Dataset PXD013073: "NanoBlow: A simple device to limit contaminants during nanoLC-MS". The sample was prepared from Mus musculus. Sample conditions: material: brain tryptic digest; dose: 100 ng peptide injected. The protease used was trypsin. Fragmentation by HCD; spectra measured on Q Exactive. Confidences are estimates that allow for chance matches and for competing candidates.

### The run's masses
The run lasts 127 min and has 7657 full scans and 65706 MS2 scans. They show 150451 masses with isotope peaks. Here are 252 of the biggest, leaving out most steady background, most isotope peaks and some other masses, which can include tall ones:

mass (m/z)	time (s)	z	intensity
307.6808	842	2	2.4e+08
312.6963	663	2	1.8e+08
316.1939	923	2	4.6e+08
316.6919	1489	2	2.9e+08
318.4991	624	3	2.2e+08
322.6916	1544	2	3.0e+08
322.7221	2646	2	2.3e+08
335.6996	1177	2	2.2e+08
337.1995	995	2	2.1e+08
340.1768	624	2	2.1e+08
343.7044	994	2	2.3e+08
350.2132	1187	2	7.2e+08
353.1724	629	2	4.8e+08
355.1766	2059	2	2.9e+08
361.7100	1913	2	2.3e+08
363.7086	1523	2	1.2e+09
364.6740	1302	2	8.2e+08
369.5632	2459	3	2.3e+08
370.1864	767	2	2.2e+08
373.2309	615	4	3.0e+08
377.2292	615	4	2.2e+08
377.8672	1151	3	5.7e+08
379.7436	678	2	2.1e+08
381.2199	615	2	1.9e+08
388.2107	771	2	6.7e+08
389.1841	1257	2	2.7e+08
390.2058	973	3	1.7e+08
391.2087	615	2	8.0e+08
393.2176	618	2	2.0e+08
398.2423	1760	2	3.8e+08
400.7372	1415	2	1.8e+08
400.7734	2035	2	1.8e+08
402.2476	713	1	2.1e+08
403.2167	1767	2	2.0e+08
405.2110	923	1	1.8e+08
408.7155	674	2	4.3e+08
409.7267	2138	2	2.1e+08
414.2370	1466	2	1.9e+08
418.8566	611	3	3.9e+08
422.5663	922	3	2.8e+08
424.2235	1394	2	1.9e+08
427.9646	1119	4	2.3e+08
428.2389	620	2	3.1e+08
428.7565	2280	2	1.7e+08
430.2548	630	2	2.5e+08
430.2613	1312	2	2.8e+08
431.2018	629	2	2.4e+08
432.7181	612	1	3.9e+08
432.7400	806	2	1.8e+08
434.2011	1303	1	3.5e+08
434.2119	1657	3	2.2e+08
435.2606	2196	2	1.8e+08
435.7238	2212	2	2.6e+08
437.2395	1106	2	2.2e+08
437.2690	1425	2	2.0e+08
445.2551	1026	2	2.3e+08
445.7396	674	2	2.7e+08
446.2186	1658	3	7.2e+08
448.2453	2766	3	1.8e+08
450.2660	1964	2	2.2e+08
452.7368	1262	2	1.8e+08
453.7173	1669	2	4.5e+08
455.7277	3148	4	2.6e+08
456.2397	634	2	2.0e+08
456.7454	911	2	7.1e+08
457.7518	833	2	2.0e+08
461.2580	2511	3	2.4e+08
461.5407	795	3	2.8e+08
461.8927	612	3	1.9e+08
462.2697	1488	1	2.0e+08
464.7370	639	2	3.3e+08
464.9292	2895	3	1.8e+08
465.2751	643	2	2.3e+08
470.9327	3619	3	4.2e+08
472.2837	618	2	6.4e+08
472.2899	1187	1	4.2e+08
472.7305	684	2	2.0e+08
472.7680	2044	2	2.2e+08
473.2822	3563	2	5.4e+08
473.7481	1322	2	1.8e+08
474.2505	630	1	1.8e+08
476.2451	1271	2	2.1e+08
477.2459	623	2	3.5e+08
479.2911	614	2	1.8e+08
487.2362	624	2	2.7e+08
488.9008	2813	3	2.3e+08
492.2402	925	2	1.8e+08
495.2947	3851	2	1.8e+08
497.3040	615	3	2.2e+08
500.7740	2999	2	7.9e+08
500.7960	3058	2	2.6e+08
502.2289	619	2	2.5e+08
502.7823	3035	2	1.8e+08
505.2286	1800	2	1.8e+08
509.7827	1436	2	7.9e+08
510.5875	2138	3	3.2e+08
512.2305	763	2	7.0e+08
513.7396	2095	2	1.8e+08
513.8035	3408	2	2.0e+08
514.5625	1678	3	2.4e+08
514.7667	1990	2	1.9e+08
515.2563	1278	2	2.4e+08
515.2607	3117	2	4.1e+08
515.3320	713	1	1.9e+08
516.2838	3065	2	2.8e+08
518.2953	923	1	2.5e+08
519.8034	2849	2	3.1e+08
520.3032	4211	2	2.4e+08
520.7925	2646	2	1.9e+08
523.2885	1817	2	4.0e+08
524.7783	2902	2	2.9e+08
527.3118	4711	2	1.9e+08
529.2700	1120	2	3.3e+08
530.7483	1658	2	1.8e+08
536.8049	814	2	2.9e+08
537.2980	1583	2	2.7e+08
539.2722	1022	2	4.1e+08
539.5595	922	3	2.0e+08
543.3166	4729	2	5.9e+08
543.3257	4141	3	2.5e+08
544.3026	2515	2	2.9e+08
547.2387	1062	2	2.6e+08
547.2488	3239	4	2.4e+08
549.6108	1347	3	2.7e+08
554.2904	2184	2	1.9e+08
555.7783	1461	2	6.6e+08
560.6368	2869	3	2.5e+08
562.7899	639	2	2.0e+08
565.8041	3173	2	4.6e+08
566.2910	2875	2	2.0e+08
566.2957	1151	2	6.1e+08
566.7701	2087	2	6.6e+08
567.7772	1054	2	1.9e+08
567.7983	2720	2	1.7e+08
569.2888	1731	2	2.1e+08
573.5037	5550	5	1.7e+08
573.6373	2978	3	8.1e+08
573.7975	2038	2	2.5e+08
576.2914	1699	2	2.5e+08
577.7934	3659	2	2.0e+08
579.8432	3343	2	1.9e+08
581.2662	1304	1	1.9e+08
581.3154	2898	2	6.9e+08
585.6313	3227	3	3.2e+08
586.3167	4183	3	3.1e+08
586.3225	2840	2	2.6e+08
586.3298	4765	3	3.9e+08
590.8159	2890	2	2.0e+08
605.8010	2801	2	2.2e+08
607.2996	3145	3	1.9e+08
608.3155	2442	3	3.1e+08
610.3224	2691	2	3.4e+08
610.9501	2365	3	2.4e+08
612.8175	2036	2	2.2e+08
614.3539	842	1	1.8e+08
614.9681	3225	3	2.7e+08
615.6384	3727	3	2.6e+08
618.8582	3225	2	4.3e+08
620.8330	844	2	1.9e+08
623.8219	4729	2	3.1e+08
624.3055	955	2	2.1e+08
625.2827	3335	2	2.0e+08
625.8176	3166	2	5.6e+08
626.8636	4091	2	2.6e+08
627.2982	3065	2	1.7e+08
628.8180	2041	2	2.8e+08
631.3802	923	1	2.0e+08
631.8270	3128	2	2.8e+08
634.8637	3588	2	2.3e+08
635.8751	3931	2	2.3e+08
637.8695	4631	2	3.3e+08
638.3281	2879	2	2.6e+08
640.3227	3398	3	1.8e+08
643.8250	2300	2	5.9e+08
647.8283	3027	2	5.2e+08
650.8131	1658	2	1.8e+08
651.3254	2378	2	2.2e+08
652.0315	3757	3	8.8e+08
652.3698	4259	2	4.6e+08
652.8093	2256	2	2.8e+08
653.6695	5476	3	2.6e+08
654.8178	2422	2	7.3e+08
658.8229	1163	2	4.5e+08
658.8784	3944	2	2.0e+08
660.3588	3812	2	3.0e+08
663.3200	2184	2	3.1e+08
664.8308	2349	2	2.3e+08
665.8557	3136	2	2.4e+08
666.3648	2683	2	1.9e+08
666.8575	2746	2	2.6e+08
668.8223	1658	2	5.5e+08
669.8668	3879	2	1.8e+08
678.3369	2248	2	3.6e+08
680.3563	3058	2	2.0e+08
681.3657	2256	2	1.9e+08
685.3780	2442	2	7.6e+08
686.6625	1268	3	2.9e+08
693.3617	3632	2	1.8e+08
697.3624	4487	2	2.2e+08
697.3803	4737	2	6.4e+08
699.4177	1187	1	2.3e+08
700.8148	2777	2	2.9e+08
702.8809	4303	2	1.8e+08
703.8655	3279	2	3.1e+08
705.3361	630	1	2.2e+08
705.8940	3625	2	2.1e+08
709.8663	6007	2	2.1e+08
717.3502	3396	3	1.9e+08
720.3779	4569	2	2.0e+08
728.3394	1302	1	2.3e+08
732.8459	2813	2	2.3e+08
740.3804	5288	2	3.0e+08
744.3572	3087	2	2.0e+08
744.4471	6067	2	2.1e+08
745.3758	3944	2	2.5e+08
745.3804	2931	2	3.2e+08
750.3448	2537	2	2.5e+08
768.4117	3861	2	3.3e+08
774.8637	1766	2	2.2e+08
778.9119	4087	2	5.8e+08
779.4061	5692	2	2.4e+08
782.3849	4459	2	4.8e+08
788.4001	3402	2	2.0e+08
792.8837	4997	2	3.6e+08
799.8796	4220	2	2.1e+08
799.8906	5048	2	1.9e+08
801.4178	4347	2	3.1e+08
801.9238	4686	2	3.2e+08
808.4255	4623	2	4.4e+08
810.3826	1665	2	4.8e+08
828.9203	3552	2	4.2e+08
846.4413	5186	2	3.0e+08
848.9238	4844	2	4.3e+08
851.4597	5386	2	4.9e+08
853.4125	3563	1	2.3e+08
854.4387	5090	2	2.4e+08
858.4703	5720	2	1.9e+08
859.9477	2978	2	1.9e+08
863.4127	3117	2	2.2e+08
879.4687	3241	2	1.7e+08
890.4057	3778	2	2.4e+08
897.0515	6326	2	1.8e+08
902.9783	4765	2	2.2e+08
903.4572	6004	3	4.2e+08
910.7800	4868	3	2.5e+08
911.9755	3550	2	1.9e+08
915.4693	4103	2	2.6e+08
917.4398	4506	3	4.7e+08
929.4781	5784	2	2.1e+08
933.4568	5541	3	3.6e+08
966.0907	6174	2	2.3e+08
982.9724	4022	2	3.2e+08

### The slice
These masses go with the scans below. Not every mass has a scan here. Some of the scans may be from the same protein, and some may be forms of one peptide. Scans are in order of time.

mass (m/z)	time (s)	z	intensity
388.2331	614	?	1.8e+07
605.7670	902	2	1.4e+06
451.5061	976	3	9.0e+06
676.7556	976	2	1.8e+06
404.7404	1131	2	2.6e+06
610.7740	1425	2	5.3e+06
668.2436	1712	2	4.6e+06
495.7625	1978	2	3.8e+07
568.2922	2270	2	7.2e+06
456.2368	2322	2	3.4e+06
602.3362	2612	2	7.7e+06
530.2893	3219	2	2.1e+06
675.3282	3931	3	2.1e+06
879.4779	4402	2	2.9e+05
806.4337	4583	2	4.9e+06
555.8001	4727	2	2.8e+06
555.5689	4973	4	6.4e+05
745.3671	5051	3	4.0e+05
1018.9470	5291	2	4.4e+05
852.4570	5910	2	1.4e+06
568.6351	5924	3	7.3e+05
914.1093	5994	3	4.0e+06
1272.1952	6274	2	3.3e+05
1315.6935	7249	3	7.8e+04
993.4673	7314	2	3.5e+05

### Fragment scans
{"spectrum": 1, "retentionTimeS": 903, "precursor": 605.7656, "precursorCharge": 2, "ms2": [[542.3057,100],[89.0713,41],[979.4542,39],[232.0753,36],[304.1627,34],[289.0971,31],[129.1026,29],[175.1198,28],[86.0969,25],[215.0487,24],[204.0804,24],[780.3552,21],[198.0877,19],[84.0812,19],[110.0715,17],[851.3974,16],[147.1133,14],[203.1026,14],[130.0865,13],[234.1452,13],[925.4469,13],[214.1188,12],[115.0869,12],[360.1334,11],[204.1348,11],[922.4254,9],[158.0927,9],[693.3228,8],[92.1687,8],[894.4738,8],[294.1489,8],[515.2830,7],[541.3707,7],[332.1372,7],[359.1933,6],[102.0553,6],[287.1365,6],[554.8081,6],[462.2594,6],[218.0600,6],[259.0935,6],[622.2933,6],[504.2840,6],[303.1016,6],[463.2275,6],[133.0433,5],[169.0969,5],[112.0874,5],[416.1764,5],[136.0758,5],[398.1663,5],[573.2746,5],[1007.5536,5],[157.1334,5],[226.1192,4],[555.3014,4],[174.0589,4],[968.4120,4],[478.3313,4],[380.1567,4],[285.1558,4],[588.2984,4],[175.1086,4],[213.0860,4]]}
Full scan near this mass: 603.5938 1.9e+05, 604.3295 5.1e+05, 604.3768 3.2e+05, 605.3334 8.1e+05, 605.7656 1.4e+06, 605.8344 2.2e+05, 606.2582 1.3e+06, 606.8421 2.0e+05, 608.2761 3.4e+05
Ions assigned:
y_1 +K	147.1133
y_2 +S	234.1452
y_4 +EV	462.2594
y_5 +C[+57.0215]	622.2933
y_6 +A	693.3228
y_7 +S	780.3552
y_8 +A	851.3974
y_9 +A	922.4254
y_10 +G	979.4542
b_2 +AC[+57.0215]	232.0753
b_3 +G	289.0971
b_4 +A	360.1334
y_1-H2O	129.1026
y_1-NH3	130.0865
a_2	204.0804
a_4	332.1372
int GAAS	287.1365
immonium K-NH3	84.0812
immonium E	102.0553
immonium C(cam)	133.0433
Suggested sequence: AC[+57.0215]GAASAC[+57.0215]EVSK (prob. 99%)

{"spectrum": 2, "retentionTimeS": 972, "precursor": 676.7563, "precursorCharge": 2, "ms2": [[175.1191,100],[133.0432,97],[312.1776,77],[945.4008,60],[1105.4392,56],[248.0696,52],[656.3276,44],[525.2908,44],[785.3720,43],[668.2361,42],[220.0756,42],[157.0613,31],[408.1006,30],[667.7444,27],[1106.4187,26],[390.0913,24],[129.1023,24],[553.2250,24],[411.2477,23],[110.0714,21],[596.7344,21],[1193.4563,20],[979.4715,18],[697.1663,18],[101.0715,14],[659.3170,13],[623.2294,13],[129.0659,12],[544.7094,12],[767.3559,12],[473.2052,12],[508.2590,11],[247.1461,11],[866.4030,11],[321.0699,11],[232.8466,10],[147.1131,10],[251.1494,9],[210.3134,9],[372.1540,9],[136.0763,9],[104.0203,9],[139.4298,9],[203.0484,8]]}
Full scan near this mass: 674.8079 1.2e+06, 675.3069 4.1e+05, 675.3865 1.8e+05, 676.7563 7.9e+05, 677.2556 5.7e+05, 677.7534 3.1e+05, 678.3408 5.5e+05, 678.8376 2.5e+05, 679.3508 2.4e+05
Ions assigned:
y_1 +R	175.1191
y_2 +H	312.1776
y_3 +V	411.2477
y_4 +N	525.2908
y_5 +M	656.3276
y_6 +E	785.3720
y_7 +C[+57.0215]	945.4008
y_7++	473.2052
y_8 +C[+57.0215]	1105.4392
y_8++	553.2250
y_9++ +S	596.7344
b_2 +C[+57.0215]S	248.0696
b_3 +C[+57.0215]	408.1006
b_5 +C[+57.0215]E	697.1663
y_4-NH3	508.2590
y_6-H2O	767.3559
y_8-NH3++	544.7094
b_3-H2O	390.0913
a_1	133.0432
a_2	220.0756
prec-H2O++	667.7444
prec-NH3++	668.2361
int C[+57.0215]C[+57.0215]	321.0699
immonium H	110.0714
Suggested sequence: C[+57.0215]SC[+57.0215]C[+57.0215]EMNVHR (prob. 99%)

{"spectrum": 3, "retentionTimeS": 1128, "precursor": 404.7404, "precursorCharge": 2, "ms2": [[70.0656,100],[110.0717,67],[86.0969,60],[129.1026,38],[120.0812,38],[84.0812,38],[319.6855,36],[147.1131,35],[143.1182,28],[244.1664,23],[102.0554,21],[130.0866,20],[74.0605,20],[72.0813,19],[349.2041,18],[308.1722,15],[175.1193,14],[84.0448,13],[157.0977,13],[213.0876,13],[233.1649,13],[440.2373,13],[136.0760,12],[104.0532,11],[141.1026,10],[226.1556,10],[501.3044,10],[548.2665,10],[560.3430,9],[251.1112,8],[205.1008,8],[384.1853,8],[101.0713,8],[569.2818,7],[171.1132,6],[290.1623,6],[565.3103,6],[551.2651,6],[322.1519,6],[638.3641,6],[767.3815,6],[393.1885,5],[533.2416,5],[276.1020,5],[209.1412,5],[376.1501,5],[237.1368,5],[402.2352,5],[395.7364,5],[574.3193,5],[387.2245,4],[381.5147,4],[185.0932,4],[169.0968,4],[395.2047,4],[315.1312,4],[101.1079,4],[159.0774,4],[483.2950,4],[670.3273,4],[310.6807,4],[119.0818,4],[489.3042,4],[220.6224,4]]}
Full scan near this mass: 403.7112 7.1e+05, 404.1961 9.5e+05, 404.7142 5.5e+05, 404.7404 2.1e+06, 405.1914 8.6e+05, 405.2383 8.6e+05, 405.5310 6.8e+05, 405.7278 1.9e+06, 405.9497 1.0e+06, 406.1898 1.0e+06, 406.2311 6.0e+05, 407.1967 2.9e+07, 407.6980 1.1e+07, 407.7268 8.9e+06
Ions assigned:
y_1 +K	147.1131
y_2 +P	244.1664
y_4 +GT	402.2352
y_5 +V	501.3044
y_6 +H	638.3641
y_6++	319.6855
b_2 +GL	171.1132
b_3 +H	308.1722
b_6 +VGT	565.3103
y_1-H2O	129.1026
y_1-NH3	130.0866
y_2-H2O	226.1556
y_5-H2O	483.2950
y_6-H2O++	310.6807
b_3-H2O	290.1623
a_2	143.1182
prec-H2O++	395.7364
int VG	157.0977
int GT	159.0774
int HV-CO	209.1412
int HV	237.1368
int HVGT	395.2047
immonium P	70.0656
immonium V	72.0813
immonium T	74.0605
immonium K-NH3	84.0812
immonium L/I	86.0969
immonium K	101.1079
immonium H	110.0717
Suggested sequence: GLHVGTPK (prob. 99%)

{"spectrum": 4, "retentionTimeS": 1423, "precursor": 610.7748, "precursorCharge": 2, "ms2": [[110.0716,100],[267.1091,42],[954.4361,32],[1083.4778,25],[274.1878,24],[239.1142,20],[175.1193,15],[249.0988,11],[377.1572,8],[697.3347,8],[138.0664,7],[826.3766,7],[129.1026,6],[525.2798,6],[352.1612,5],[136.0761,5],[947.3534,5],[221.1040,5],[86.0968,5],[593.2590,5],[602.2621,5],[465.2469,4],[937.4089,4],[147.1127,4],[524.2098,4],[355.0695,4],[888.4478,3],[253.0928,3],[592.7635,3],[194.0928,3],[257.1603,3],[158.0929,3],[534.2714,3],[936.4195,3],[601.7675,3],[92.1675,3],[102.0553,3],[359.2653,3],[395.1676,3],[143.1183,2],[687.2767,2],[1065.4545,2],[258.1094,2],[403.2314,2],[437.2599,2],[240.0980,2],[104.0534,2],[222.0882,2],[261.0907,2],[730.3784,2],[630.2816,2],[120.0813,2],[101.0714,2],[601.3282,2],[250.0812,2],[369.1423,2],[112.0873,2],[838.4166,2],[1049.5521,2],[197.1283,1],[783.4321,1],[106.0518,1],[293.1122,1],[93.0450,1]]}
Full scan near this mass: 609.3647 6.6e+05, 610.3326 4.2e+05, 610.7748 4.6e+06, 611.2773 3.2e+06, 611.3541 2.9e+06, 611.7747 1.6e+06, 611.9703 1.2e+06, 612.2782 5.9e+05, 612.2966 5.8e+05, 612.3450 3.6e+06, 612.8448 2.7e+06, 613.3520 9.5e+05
Ions assigned:
y_1 +R	175.1193
y_2 +V	274.1878
y_3 +E	403.2314
y_4 +M	534.2714
y_5 +Y	697.3347
y_6 +E	826.3766
y_7 +Q	954.4361
y_8 +E	1083.4778
b_2 +HE	267.1091
b_3 +Q	395.1676
b_4 +E	524.2098
b_5 +Y	687.2767
b_7 +ME	947.3534
y_1-NH3	158.0929
y_2-NH3	257.1603
y_7-H2O	936.4195
y_7-NH3	937.4089
b_2-H2O	249.0988
b_3-H2O	377.1572
a_2	239.1142
prec-H2O++	601.7675
prec-NH3++	602.2621
int EQ-H2O	240.0980
int EQ	258.1094
int ME	261.0907
int EY	293.1122
immonium Q	101.0714
immonium E	102.0553
immonium M	104.0534
immonium H	110.0716
immonium R-NH3	112.0873
immonium Y	136.0761
Suggested sequence: HEQEYMEVR (prob. 99%)

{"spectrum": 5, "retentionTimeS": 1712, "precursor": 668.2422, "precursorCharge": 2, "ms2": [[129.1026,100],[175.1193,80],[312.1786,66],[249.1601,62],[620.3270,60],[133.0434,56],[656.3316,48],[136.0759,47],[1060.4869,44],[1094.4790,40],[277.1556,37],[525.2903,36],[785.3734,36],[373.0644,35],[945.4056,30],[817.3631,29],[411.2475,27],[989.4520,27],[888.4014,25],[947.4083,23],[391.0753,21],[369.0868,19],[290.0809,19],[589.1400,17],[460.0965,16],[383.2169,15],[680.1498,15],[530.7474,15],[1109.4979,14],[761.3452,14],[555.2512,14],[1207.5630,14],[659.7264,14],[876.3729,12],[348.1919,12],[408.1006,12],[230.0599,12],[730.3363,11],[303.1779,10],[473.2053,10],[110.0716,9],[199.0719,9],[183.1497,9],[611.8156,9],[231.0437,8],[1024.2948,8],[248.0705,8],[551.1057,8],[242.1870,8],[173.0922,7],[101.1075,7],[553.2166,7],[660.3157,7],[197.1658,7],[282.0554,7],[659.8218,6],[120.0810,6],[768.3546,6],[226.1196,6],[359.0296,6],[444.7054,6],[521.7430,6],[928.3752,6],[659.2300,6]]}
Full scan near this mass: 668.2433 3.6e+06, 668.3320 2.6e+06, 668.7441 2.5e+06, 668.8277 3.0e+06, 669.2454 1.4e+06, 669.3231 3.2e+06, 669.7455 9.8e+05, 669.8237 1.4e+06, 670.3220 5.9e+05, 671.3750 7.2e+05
Relative to scan 2, this peptide measures about 17.03 Da lighter. The peaks in common include that scan's y_2, y_3, y_4, y_5, y_6, y_7, y_7++ and y_8++. Moved by the same mass: that scan's b_2 to 231.0437, b_3 to 391.0753, b_5 to 680.1498.
Ions assigned:
y_1 +R	175.1193
y_2 +H	312.1786
y_3 +V	411.2475
y_4 +N	525.2903
y_5 +M	656.3316
y_6 +E	785.3734
y_7 +C[+57.0215]	945.4056
y_7++	473.2053
y_8++ +C[+57.0215]	553.2166
b_2 +C[+39.9949]S	231.0437
b_3 +C[+57.0215]	391.0753
b_4 +C[+57.0215]	551.1057
b_5 +E	680.1498
b_8 +MNV	1024.2948
y_6-NH3	768.3546
y_7-NH3	928.3752
b_3-H2O	373.0644
prec-H2O++	659.2300
prec-NH3++	659.7264
int SC[+57.0215]C[+57.0215]	408.1006
immonium H	110.0716
immonium C(cam)	133.0434
Suggested sequence: C[+39.9949]SC[+57.0215]C[+57.0215]EMNVHR (prob. 75%)

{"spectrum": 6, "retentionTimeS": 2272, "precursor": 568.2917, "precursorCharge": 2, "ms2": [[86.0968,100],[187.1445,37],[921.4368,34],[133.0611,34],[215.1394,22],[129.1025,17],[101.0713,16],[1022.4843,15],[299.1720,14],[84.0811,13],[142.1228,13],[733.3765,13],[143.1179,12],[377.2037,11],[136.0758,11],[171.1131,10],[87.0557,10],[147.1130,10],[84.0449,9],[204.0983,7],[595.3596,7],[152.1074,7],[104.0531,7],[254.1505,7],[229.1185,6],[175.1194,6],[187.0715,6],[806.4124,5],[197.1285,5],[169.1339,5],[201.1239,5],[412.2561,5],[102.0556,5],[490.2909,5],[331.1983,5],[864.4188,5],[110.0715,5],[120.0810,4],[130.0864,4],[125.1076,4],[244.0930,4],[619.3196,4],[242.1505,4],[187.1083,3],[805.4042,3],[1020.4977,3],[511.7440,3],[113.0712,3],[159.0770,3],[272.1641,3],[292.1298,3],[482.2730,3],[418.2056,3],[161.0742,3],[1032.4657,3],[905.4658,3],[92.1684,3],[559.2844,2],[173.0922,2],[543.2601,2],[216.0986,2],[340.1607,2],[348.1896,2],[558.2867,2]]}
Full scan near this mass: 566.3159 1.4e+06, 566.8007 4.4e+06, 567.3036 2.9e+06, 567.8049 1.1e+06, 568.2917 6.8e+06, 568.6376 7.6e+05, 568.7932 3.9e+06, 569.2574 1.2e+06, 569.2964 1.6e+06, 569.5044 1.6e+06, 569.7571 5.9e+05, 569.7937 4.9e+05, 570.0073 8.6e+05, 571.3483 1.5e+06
Ions assigned:
y_1 +K	147.1130
y_3 +TE	377.2037
y_4 +I	490.2909
y_5 +E	619.3196
y_6 +N	733.3765
y_7 +M	864.4188
y_8 +G	921.4368
y_9 +T	1022.4843
y_9++	511.7440
b_2 +LT	215.1394
b_3 +G	272.1641
y_1-H2O	129.1025
y_1-NH3	130.0864
b_2-H2O	197.1285
b_3-H2O	254.1505
a_2	187.1445
prec-H2O++	559.2844
int TG	159.0770
int NE-CO	216.0986
int NE	244.0930
immonium E-H2O	84.0449
immonium K-NH3	84.0811
immonium L/I	86.0968
immonium N	87.0557
immonium E	102.0556
immonium M	104.0531
Suggested sequence: LTGMNEITEK (prob. 99%)

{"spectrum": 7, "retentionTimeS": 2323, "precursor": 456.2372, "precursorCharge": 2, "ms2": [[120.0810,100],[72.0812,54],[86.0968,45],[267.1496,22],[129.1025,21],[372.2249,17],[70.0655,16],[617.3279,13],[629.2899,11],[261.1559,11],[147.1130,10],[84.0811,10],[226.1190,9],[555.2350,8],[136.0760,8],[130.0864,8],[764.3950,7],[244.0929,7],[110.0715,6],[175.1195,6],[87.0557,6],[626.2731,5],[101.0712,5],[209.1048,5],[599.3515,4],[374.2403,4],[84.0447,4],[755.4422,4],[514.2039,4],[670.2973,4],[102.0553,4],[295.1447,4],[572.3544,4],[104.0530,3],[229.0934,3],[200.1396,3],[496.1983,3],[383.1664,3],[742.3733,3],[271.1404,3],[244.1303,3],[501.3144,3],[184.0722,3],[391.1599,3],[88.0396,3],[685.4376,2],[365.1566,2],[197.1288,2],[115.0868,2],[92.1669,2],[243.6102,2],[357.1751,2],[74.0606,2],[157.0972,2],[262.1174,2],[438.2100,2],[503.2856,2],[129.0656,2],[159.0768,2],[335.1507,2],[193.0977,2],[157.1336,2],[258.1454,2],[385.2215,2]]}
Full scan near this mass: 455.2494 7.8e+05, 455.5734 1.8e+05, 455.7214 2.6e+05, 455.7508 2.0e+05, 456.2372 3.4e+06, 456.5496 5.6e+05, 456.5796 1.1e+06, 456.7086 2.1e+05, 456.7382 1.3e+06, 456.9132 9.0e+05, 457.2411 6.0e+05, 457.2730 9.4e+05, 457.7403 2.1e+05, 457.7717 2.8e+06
Ions assigned:
y_1 +K	147.1130
y_2 +N	261.1559
y_3 +I	374.2403
y_4 +E	503.2856
y_5 +N	617.3279
y_6 +F	764.3950
b_2 +FF	295.1447
y_1-H2O	129.1025
y_1-NH3	130.0864
y_2-NH3	244.1303
a_2	267.1496
int NE	244.0929
int FN	262.1174
int NEI	357.1751
int FNE	391.1599
immonium E-H2O	84.0447
immonium K-NH3	84.0811
immonium L/I	86.0968
immonium N	87.0557
immonium E	102.0553
immonium F	120.0810
Suggested sequence: FFNEINK (prob. 99%)
Likely interfering peptide: RLDEDLAGYC[+57.0215]R [z=3] - y_1 175.1195, y_2 335.1507, b_3 385.2215, y_4 555.2350, y_5 626.2731, b_5 629.2899, b_6 742.3733

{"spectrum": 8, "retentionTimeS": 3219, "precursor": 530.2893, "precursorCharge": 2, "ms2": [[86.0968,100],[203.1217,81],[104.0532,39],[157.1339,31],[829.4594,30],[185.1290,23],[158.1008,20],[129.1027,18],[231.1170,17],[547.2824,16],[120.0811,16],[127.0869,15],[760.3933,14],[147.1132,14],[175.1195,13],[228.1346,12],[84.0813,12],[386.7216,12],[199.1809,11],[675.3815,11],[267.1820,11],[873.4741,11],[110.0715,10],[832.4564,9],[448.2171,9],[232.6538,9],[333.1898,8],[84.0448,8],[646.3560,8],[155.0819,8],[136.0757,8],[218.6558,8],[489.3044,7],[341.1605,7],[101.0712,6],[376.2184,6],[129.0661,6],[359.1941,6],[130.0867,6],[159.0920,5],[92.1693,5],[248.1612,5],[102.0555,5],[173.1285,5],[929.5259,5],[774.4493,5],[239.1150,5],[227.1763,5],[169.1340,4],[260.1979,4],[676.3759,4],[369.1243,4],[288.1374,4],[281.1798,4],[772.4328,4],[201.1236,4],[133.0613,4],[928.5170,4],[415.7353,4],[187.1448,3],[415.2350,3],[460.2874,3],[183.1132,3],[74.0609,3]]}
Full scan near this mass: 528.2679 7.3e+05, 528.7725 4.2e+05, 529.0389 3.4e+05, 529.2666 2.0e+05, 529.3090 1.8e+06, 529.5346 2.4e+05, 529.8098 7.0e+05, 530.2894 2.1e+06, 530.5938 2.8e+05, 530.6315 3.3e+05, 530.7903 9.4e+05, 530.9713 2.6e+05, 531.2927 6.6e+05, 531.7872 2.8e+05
Ions assigned:
y_1 +K	147.1132
y_2 +T	248.1612
y_3 +Q	376.2184
y_4 +I	489.3044
y_5 +W	675.3815
y_6 +P	772.4328
y_6++	386.7216
y_7 +G	829.4594
y_7++	415.2350
y_8 +V	928.5170
b_2 +MV	231.1170
b_3 +G	288.1374
y_1-H2O	129.1027
y_1-NH3	130.0867
y_3-NH3	359.1941
a_2	203.1217
int GP-CO	127.0869
int GP	155.0819
int GPW	341.1605
immonium T	74.0609
immonium Q-NH3	84.0448
immonium K-NH3	84.0813
immonium L/I	86.0968
immonium Q	101.0712
immonium M	104.0532
immonium W	159.0920
Suggested sequence: MVGPWIQTK (prob. 99%)

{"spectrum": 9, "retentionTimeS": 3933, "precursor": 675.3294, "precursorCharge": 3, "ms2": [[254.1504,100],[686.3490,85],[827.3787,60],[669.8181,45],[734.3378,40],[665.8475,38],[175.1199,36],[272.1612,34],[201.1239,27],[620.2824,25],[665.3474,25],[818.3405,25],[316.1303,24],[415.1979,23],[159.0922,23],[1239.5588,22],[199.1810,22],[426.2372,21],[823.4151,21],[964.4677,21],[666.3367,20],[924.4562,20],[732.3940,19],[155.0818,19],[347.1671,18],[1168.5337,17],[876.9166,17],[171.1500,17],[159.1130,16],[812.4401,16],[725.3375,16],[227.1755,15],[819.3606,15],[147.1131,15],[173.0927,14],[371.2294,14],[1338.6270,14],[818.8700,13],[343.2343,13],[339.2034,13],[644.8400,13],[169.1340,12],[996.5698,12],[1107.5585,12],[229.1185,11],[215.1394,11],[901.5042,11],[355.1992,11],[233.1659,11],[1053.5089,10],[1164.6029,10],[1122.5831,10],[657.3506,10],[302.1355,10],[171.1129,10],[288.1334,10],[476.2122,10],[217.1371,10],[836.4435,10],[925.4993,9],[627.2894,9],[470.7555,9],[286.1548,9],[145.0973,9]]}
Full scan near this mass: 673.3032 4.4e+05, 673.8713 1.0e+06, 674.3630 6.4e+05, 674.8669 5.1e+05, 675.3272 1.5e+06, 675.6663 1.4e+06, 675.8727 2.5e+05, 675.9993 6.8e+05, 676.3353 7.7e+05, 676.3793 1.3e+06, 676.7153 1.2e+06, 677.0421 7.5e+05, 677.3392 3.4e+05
Ions assigned:
y_1 +R	175.1199
y_3 +GD	347.1671
y_4 +E	476.2122
y_7 +HPL	823.4151
y_8 +T	924.4562
y_9 +E	1053.5089
y_10 +D	1168.5337
y_11 +A	1239.5588
y_11++	620.2824
y_13++ +EV	734.3378
y_14++ +W	827.3787
y_15++ +V	876.9166
b_2 +AT	173.0927
b_3 +V	272.1612
b_4 +V	371.2294
b_6 +WE	686.3490
b_12	1338.6270
b_12++	669.8181
y_13-H2O++	725.3375
y_14-NH3++	818.8700
b_2-H2O	155.0818
b_3-H2O	254.1504
a_2	145.0973
a_4	343.2343
int VA	171.1129
int TV	201.1239
int EV	229.1185
int VW	286.1548
int WE-CO	288.1334
int WE	316.1303
int VWE	415.1979
immonium W	159.0922
Suggested sequence: ATVVWEVADETHPLEGDR (prob. 99%)

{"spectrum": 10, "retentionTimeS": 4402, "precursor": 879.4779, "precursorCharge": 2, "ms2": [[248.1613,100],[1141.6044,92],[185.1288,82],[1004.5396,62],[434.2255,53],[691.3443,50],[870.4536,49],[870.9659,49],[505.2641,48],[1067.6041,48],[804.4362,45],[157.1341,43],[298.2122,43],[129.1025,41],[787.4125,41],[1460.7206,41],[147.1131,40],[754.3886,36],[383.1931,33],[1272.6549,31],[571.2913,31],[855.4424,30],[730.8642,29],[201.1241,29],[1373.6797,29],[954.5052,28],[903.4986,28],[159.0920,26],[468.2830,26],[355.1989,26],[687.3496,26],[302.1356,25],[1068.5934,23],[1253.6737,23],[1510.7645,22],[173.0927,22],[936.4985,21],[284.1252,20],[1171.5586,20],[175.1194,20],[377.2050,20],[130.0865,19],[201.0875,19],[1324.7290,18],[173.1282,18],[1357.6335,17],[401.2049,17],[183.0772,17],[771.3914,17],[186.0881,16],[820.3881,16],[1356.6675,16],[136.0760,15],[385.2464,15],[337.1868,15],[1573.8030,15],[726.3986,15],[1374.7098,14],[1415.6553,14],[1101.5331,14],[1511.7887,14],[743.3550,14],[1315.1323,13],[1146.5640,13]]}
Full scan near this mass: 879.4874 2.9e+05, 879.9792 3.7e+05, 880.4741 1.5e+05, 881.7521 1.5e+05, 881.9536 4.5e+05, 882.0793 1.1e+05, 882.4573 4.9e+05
Ions assigned:
y_1 +K	147.1131
y_2 +T	248.1613
y_3 +E	377.2050
y_4 +G	434.2255
y_5 +A	505.2641
y_6 +W	691.3443
y_7 +L	804.4362
y_8 +V	903.4986
y_9 +T	1004.5396
y_10 +H	1141.6044
y_11 +M	1272.6549
y_12 +T	1373.6797
y_12++	687.3496
y_13 +S	1460.7206
y_13++	730.8642
y_14 +L	1573.8030
y_14++	787.4125
b_2 +AL	185.1288
b_3 +L	298.2122
b_4 +S	385.2464
b_7 +TMH	754.3886
b_8 +T	855.4424
b_9 +V	954.5052
b_10 +L	1067.6041
b_11 +W	1253.6737
b_12 +A	1324.7290
b_14 +GE	1510.7645
y_1-H2O	129.1025
y_1-NH3	130.0865
y_12-NH3	1356.6675
b_5-H2O	468.2830
b_9-H2O	936.4985
a_2	157.1341
a_7	726.3986
prec-H2O++	870.4536
prec-NH3++	870.9659
int LS-CO	173.1282
int LS	201.1241
immonium W	159.0920
Suggested sequence: ALLSTMHTVLWAGETK (prob. 99%)

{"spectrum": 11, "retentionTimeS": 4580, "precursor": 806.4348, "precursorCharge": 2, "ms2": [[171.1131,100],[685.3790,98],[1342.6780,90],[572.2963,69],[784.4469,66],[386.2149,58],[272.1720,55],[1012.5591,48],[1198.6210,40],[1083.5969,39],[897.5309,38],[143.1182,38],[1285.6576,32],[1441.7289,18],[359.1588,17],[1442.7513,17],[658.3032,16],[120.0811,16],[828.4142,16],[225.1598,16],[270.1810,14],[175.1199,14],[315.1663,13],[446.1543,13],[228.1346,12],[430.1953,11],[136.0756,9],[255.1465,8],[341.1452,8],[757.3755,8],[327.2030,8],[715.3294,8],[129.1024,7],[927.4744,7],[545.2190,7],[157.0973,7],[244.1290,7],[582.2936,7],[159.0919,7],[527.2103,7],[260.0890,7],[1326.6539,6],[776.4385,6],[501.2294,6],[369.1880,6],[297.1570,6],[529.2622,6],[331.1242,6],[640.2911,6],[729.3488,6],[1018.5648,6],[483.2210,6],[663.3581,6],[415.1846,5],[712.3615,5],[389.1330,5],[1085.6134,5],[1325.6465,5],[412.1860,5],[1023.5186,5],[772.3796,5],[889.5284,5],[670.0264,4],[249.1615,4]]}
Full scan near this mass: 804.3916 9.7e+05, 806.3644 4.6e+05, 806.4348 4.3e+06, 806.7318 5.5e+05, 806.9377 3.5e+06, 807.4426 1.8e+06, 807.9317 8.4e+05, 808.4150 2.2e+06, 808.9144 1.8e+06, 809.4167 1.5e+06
Ions assigned:
y_1 +R	175.1199
y_2 +P	272.1720
y_3 +N	386.2149
y_4 +W	572.2963
y_5 +I	685.3790
y_6 +V	784.4469
y_7 +L	897.5309
y_8 +D	1012.5591
y_9 +A	1083.5969
y_10 +D	1198.6210
y_11 +S	1285.6576
y_12 +G	1342.6780
b_2 +VA	171.1131
b_3 +V	270.1810
b_4 +G	327.2030
b_6 +SD	529.2622
b_8 +AD	715.3294
b_9 +L	828.4142
b_10 +V	927.4744
y_2-NH3	255.1465
y_3-NH3	369.1880
y_12-NH3	1325.6465
b_7-H2O	582.2936
a_2	143.1182
int VG-CO	129.1024
int VG	157.0973
int AVG	228.1346
int VGS	244.1290
int GSD	260.0890
int AVGS	315.1663
int GSDA	331.1242
int VGSD	359.1588
int SDAD	389.1330
int DADL	415.1846
immonium W	159.0919
y_12-NH3 13C	1326.6539
Suggested sequence: VAVGSDADLVIWNPR (prob. 99%)
Likely interfering peptide: FGDM[+15.9949]QEIIQNFVR [z=2] - y_5 663.3581, y_6 776.4385, y_7 889.5284, y_8 1018.5648

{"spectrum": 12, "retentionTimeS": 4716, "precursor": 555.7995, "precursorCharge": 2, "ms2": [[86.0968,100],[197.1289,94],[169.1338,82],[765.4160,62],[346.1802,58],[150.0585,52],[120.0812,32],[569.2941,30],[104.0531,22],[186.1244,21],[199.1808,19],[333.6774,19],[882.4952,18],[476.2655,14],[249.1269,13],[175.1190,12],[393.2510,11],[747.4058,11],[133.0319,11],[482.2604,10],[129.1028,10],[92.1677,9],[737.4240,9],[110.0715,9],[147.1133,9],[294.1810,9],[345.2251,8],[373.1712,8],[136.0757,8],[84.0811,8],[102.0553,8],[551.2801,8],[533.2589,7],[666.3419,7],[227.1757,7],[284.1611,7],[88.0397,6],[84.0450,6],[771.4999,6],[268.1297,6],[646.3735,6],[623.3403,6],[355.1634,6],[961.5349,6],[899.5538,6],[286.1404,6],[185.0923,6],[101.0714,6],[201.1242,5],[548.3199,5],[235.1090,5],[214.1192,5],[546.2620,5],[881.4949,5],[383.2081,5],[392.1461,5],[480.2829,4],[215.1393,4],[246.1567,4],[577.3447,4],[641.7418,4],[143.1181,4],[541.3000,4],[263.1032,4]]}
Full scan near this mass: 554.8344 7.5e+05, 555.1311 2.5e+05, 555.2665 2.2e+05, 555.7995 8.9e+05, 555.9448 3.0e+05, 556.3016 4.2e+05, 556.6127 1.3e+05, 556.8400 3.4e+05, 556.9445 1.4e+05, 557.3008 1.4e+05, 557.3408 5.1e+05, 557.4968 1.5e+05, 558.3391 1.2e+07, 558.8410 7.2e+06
Ions assigned:
y_1 +M	150.0585
y_2 +V	249.1269
y_3 +P	346.1802
b_2 +SP	185.0923
b_3 +T	286.1404
b_4 +S	373.1712
b_6 +PV	569.2941
b_7 +P	666.3419
b_8 +V	765.4160
b_10 +PV	961.5349
b_3-H2O	268.1297
b_4-H2O	355.1634
b_6-H2O	551.2801
b_8-H2O	747.4058
a_6	541.3000
a_8	737.4240
int SPV	284.1611
int PVP	294.1810
int PVPV	393.2510
int PTSPV	482.2604
immonium M	104.0531
Suggested sequence: SPTSPVPVPVM (prob. 99%)

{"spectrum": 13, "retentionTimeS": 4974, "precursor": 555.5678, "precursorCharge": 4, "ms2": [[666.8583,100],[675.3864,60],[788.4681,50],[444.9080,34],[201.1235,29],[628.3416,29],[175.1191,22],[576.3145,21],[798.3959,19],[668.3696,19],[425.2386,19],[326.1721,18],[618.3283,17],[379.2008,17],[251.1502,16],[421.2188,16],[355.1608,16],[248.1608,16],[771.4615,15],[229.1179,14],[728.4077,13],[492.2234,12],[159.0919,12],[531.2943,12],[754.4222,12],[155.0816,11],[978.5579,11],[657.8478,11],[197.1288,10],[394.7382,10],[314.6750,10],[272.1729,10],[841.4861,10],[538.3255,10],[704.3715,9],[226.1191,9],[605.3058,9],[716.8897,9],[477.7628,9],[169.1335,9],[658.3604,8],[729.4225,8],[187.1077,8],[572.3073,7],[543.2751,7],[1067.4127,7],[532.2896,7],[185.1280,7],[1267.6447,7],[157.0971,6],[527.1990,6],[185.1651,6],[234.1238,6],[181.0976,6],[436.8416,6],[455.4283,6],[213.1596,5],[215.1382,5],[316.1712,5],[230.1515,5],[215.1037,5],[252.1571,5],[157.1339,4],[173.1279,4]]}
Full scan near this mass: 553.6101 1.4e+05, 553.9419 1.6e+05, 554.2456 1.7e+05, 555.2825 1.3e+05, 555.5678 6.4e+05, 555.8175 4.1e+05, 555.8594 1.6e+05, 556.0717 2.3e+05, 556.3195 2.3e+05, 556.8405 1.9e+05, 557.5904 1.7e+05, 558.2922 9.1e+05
Ions assigned:
y_2 +TK	248.1608
y_3 +M	379.2008
y_6 +VHL	728.4077
y_7 +I	841.4861
y_8 +H	978.5579
y_11++ +GAE	618.3283
y_12++ +P	666.8583
y_12+++	444.9080
b_2 +IH	251.1502
b_5 +PVE	576.3145
b_6 +V	675.3864
b_7 +L	788.4681
b_7++	394.7382
y_2-H2O	230.1515
y_3-H2O++	181.0976
y_12-H2O++	657.8478
int PG	155.0816
int PV-CO	169.1335
int VL-CO	185.1651
int PV	197.1288
int VE-CO	201.1235
int VL	213.1596
int PGA	226.1191
int VE	229.1179
int PVE	326.1721
int PGAE	355.1608
int PVEV	425.2386
int PGAEH	492.2234
int PVEVL	538.3255
int PGAEHI	605.3058
Suggested sequence: IHPVEVLVPGAEHIVHLMTK (prob. 99%)

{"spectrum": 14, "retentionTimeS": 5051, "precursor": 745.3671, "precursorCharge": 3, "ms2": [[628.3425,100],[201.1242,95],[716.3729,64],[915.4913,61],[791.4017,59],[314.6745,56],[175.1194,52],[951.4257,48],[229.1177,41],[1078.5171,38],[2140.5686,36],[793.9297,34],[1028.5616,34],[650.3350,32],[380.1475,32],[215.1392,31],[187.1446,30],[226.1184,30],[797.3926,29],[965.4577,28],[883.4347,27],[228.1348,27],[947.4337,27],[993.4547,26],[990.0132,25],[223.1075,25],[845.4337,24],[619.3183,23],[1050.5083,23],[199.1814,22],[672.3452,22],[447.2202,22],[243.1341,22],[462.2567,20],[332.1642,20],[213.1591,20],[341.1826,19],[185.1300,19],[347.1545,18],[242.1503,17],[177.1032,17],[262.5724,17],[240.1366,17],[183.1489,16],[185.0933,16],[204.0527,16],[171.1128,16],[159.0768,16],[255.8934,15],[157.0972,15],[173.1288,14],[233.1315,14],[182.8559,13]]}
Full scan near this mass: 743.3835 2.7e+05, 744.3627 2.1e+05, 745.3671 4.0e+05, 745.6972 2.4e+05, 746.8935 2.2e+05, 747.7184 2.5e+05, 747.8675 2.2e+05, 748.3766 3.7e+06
Ions assigned: none made
Suggested sequence: unknown

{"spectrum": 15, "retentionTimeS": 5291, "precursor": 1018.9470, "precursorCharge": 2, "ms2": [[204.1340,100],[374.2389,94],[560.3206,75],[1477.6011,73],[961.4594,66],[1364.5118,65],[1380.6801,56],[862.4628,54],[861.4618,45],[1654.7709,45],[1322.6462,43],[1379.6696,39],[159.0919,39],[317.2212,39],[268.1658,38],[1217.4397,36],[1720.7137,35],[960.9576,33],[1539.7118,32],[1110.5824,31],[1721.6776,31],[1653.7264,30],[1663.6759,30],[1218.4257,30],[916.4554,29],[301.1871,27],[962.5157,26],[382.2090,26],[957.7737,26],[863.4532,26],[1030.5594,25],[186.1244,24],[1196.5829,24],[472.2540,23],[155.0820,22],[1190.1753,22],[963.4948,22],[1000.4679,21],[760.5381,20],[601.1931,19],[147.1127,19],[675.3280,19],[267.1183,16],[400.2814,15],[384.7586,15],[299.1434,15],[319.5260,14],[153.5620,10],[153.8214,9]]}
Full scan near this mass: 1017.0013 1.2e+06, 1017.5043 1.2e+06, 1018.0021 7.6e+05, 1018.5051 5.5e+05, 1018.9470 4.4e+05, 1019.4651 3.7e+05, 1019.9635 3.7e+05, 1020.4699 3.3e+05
Ions assigned:
y_1 +K	147.1127
y_2 +G	204.1340
y_3 +I	317.2212
y_4 +G	374.2389
y_5 +W	560.3206
y_10	1196.5829
b_10	1217.4397
b_11 +F	1364.5118
b_12 +I	1477.6011
b_13 +W	1663.6759
b_14 +G	1720.7137
y_2-H2O	186.1244
immonium W	159.0919
Suggested sequence: [-17.0265]-QPTFC[+57.0215]SHC[+57.0215]TDFIWGIGK (prob. 90%)

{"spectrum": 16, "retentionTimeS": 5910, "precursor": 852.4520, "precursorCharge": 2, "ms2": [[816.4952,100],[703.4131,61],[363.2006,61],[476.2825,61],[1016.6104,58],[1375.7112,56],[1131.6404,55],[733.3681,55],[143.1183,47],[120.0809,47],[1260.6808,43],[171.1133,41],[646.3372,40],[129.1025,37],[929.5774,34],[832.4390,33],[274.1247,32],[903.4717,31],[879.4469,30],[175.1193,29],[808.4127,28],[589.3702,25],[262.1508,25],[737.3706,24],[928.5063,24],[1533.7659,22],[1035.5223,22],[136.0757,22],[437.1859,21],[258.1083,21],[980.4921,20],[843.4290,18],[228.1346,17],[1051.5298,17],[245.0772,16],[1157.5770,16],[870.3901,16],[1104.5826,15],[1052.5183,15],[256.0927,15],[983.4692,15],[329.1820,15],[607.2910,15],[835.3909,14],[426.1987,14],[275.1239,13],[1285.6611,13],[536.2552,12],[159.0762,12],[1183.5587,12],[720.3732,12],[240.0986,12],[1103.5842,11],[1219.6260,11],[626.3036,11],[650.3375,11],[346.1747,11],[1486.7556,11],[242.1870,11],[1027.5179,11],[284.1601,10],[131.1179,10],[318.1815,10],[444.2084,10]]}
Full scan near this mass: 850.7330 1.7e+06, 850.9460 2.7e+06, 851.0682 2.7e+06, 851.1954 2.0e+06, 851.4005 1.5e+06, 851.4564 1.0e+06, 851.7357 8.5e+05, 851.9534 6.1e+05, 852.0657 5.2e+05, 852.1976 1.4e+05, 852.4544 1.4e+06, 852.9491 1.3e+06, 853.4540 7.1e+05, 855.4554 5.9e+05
Ions assigned:
y_1 +R	175.1193
y_2 +S	262.1508
y_3 +T	363.2006
y_4 +L	476.2825
y_5 +L	589.3702
y_6 +N	703.4131
y_7 +L	816.4952
y_8 +I	929.5774
y_9 +S	1016.6104
y_10 +D	1131.6404
y_11 +E	1260.6808
y_12 +D	1375.7112
y_14 +GT	1533.7659
b_2 +GL	171.1133
b_3 +G	228.1346
b_4 +T	329.1820
b_5 +D	444.2084
y_3-NH3	346.1747
b_5-H2O	426.1987
b_9-H2O	870.3901
b_10-H2O	983.4692
a_2	143.1183
int GT	159.0762
int DE	245.0772
Suggested sequence: GLGTDEDSILNLLTSR (prob. 99%)

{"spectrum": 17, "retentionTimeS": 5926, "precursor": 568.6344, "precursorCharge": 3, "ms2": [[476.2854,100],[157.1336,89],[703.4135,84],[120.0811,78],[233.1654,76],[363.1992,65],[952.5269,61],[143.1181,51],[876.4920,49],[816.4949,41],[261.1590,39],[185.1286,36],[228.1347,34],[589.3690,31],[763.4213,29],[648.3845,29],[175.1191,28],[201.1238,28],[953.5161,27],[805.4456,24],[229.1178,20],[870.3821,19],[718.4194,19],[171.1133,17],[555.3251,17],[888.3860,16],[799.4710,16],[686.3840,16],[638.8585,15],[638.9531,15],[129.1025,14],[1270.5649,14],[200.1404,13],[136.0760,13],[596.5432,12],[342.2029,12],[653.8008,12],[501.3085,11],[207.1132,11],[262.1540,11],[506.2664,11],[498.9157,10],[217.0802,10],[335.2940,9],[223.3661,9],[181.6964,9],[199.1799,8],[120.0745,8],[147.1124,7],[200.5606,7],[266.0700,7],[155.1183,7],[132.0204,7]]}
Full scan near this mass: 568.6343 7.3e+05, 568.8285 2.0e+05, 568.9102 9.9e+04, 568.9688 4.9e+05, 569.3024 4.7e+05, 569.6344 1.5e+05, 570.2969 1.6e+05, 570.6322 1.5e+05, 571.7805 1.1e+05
Same neutral mass as scan 16, at another charge and at about the same time. Shared peaks include that scan's b_3, y_1, y_2, y_3, y_4, y_5, y_6 and y_7.
Ions assigned:
y_1 +R	175.1191
y_2 +S	262.1540
y_3 +T	363.1992
y_4 +L	476.2854
y_5 +L	589.3690
y_6 +N	703.4135
y_7 +L	816.4949
b_2 +GL	171.1133
b_3 +G	228.1347
y_6-NH3	686.3840
y_7-NH3	799.4710
b_9-H2O	870.3821
a_2	143.1181
a_3	200.1404
Suggested sequence: GLGTDEDSILNLLTSR (prob. 99%)

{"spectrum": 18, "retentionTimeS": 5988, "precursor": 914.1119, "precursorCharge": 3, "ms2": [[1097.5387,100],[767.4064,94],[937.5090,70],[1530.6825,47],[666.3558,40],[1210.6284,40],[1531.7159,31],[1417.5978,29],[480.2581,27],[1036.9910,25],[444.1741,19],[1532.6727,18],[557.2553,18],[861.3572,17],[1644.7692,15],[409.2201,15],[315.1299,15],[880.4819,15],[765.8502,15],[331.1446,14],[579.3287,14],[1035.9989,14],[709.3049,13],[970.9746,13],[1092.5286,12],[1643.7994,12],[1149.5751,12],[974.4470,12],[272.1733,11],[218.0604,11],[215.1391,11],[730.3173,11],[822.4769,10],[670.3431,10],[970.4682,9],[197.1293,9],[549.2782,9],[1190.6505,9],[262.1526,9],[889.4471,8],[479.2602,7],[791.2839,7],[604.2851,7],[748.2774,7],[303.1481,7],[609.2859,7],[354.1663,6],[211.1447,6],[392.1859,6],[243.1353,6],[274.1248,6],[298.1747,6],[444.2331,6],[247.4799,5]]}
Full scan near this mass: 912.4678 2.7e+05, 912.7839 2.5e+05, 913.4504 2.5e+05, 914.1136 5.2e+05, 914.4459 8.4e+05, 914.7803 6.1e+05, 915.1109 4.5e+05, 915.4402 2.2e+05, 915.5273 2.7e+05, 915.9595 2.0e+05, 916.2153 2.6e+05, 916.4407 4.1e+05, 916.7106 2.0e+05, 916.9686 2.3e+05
Ions assigned:
y_2 +SR	262.1526
y_3 +F	409.2201
y_4 +A	480.2581
y_5 +V	579.3287
y_6 +S	666.3558
y_7 +T	767.4064
y_8 +I	880.4819
y_9 +G	937.5090
y_10 +C[+57.0215]	1097.5387
y_10++	549.2782
y_11 +I	1210.6284
y_17++	970.4682
y_18++ +M	1035.9989
y_19++ +L	1092.5286
b_3 +ADQ	315.1299
b_4 +E	444.1741
b_5 +L	557.2553
b_6 +L	670.3431
b_12	1417.5978
b_12++	709.3049
b_13 +I	1530.6825
b_13++	765.8502
b_14 +I	1643.7994
y_3-NH3	392.1859
int IT-H2O	197.1293
int IT	215.1391
int C[+57.0215]G	218.0604
int EL	243.1353
int IC[+57.0215]	274.1248
int IC[+57.0215]G	331.1446
y_17++ 13C	970.9746
Suggested sequence: ADQELLMYSHDNIIC[+57.0215]GITSVAFSR (prob. 99%)

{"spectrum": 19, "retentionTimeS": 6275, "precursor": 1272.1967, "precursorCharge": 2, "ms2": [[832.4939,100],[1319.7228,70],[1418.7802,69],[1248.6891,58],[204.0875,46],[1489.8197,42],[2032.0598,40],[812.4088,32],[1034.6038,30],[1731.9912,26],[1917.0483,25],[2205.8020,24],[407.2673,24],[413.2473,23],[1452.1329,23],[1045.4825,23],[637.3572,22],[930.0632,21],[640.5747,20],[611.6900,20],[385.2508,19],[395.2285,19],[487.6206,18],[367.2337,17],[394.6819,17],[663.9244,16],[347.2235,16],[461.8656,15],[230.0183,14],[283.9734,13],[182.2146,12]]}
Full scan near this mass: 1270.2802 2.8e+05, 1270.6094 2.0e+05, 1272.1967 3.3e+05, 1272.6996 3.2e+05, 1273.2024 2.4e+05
Ions assigned:
y_3 +LFK	407.2673
y_7	832.4939
y_9 +TT	1034.6038
y_11 +DV	1248.6891
y_12 +A	1319.7228
y_13 +V	1418.7802
y_14 +A	1489.8197
y_18	1917.0483
y_19 +D	2032.0598
b_4	413.2473
b_8	812.4088
b_4-H2O	395.2285
Suggested sequence: ELGLVDGQELAVADVTTPQTVLFK (prob. 90%)

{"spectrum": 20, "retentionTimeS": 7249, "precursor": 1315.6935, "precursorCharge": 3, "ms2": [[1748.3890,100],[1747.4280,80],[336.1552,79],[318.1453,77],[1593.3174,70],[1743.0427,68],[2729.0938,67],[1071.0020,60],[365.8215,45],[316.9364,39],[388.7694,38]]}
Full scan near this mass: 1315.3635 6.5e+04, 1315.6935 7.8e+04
Ions assigned:
b_31++	1593.3174
Suggested sequence: MVTLAELLALLAALLATASGYFVSIDAHAEEC[+57.0215]FFER with an M+2 precursor (prob. 55%); alternatively TYASGVKPSTIHMVSTPQASKAISSRGHHSISYTLSR with an M+2 precursor (prob. 5%)

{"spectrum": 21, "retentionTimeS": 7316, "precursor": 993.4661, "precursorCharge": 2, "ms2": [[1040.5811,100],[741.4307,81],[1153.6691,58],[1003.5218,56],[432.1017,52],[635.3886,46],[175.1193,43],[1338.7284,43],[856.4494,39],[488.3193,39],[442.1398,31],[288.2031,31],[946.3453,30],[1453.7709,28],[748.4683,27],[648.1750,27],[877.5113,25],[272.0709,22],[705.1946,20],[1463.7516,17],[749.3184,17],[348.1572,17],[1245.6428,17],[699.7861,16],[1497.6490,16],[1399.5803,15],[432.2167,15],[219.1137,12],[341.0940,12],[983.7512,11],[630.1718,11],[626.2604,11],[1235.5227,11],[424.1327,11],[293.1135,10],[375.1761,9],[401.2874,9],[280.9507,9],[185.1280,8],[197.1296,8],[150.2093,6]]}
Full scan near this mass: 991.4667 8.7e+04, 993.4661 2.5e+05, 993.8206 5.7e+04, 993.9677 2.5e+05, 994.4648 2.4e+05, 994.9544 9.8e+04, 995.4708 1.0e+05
Ions assigned:
y_1 +R	175.1193
y_2 +I	288.2031
y_3 +L	401.2874
y_4 +S	488.3193
y_5 +F	635.3886
y_6 +I	748.4683
y_7 +E	877.5113
y_8 +Y	1040.5811
y_9 +I	1153.6691
y_11 +GQ	1338.7284
y_12 +D	1453.7709
b_2 +C[+57.0215]Q[-17.0265]	272.0709
b_3 +C[+57.0215]	432.1017
b_5 +TD	648.1750
b_6 +G	705.1946
b_8 +QI	946.3453
b_5-H2O	630.1718
int YE	293.1135
Suggested sequence: C[+57.0215]Q[-17.0265]C[+57.0215]TDGQIYEIFSLIR (prob. 75%)

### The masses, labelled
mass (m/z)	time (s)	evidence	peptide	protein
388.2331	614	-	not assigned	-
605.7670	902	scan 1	AC[+57.0215]GAASAC[+57.0215]EVSK	Arhgap21
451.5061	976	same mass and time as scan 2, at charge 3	C[+57.0215]SC[+57.0215]C[+57.0215]EMNVHR	Prkcg
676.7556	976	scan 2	C[+57.0215]SC[+57.0215]C[+57.0215]EMNVHR	Prkcg
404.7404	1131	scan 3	GLHVGTPK	Ap3b2
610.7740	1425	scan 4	HEQEYMEVR	Tmed2
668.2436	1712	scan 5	C[+39.9949]SC[+57.0215]C[+57.0215]EMNVHR (uncertain)	Prkcg, if the peptide is right
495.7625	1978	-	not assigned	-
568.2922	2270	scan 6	LTGMNEITEK	Ap3b2
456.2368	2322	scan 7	FFNEINK	Syt2
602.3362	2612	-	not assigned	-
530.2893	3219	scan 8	MVGPWIQTK	Actn4
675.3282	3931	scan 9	ATVVWEVADETHPLEGDR	Chl1
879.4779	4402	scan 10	ALLSTMHTVLWAGETK	Dnajc6
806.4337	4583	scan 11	VAVGSDADLVIWNPR	Dpysl4
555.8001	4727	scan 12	SPTSPVPVPVM	Prkcg
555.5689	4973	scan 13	IHPVEVLVPGAEHIVHLMTK	Chl1
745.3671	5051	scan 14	not assigned	-
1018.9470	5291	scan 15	[-17.0265]-QPTFC[+57.0215]SHC[+57.0215]TDFIWGIGK	Prkcg
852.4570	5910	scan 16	GLGTDEDSILNLLTSR	Anxa5
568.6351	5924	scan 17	GLGTDEDSILNLLTSR	Anxa5
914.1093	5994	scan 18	ADQELLMYSHDNIIC[+57.0215]GITSVAFSR	Gnb2
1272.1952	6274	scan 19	ELGLVDGQELAVADVTTPQTVLFK	Uba3
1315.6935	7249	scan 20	MVTLAELLALLAALLATASGYFVSIDAHAEEC[+57.0215]FFER with an M+2 precursor (uncertain)	Tmed2, if the peptide is right
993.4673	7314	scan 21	C[+57.0215]Q[-17.0265]C[+57.0215]TDGQIYEIFSLIR (uncertain)	Dpysl4, if the peptide is right

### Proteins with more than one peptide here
- Scans 2, 12 and 15: 3 peptides of Protein kinase C gamma type (Prkcg, P63318). These scans cover residues 45-61, 131-140 and 687-697 of its 697 residues. Scan 5 may belong here too.
- Scans 3 and 6: 2 peptides of AP-3 complex subunit beta-2 (Ap3b2, Q9JME5). These scans cover residues 905-912 and 989-998 of its 1082 residues.
- Scans 9 and 13: 2 peptides of Neural cell adhesion molecule L1-like protein (Chl1, P70232). These scans cover residues 453-470 and 1032-1051 of its 1209 residues.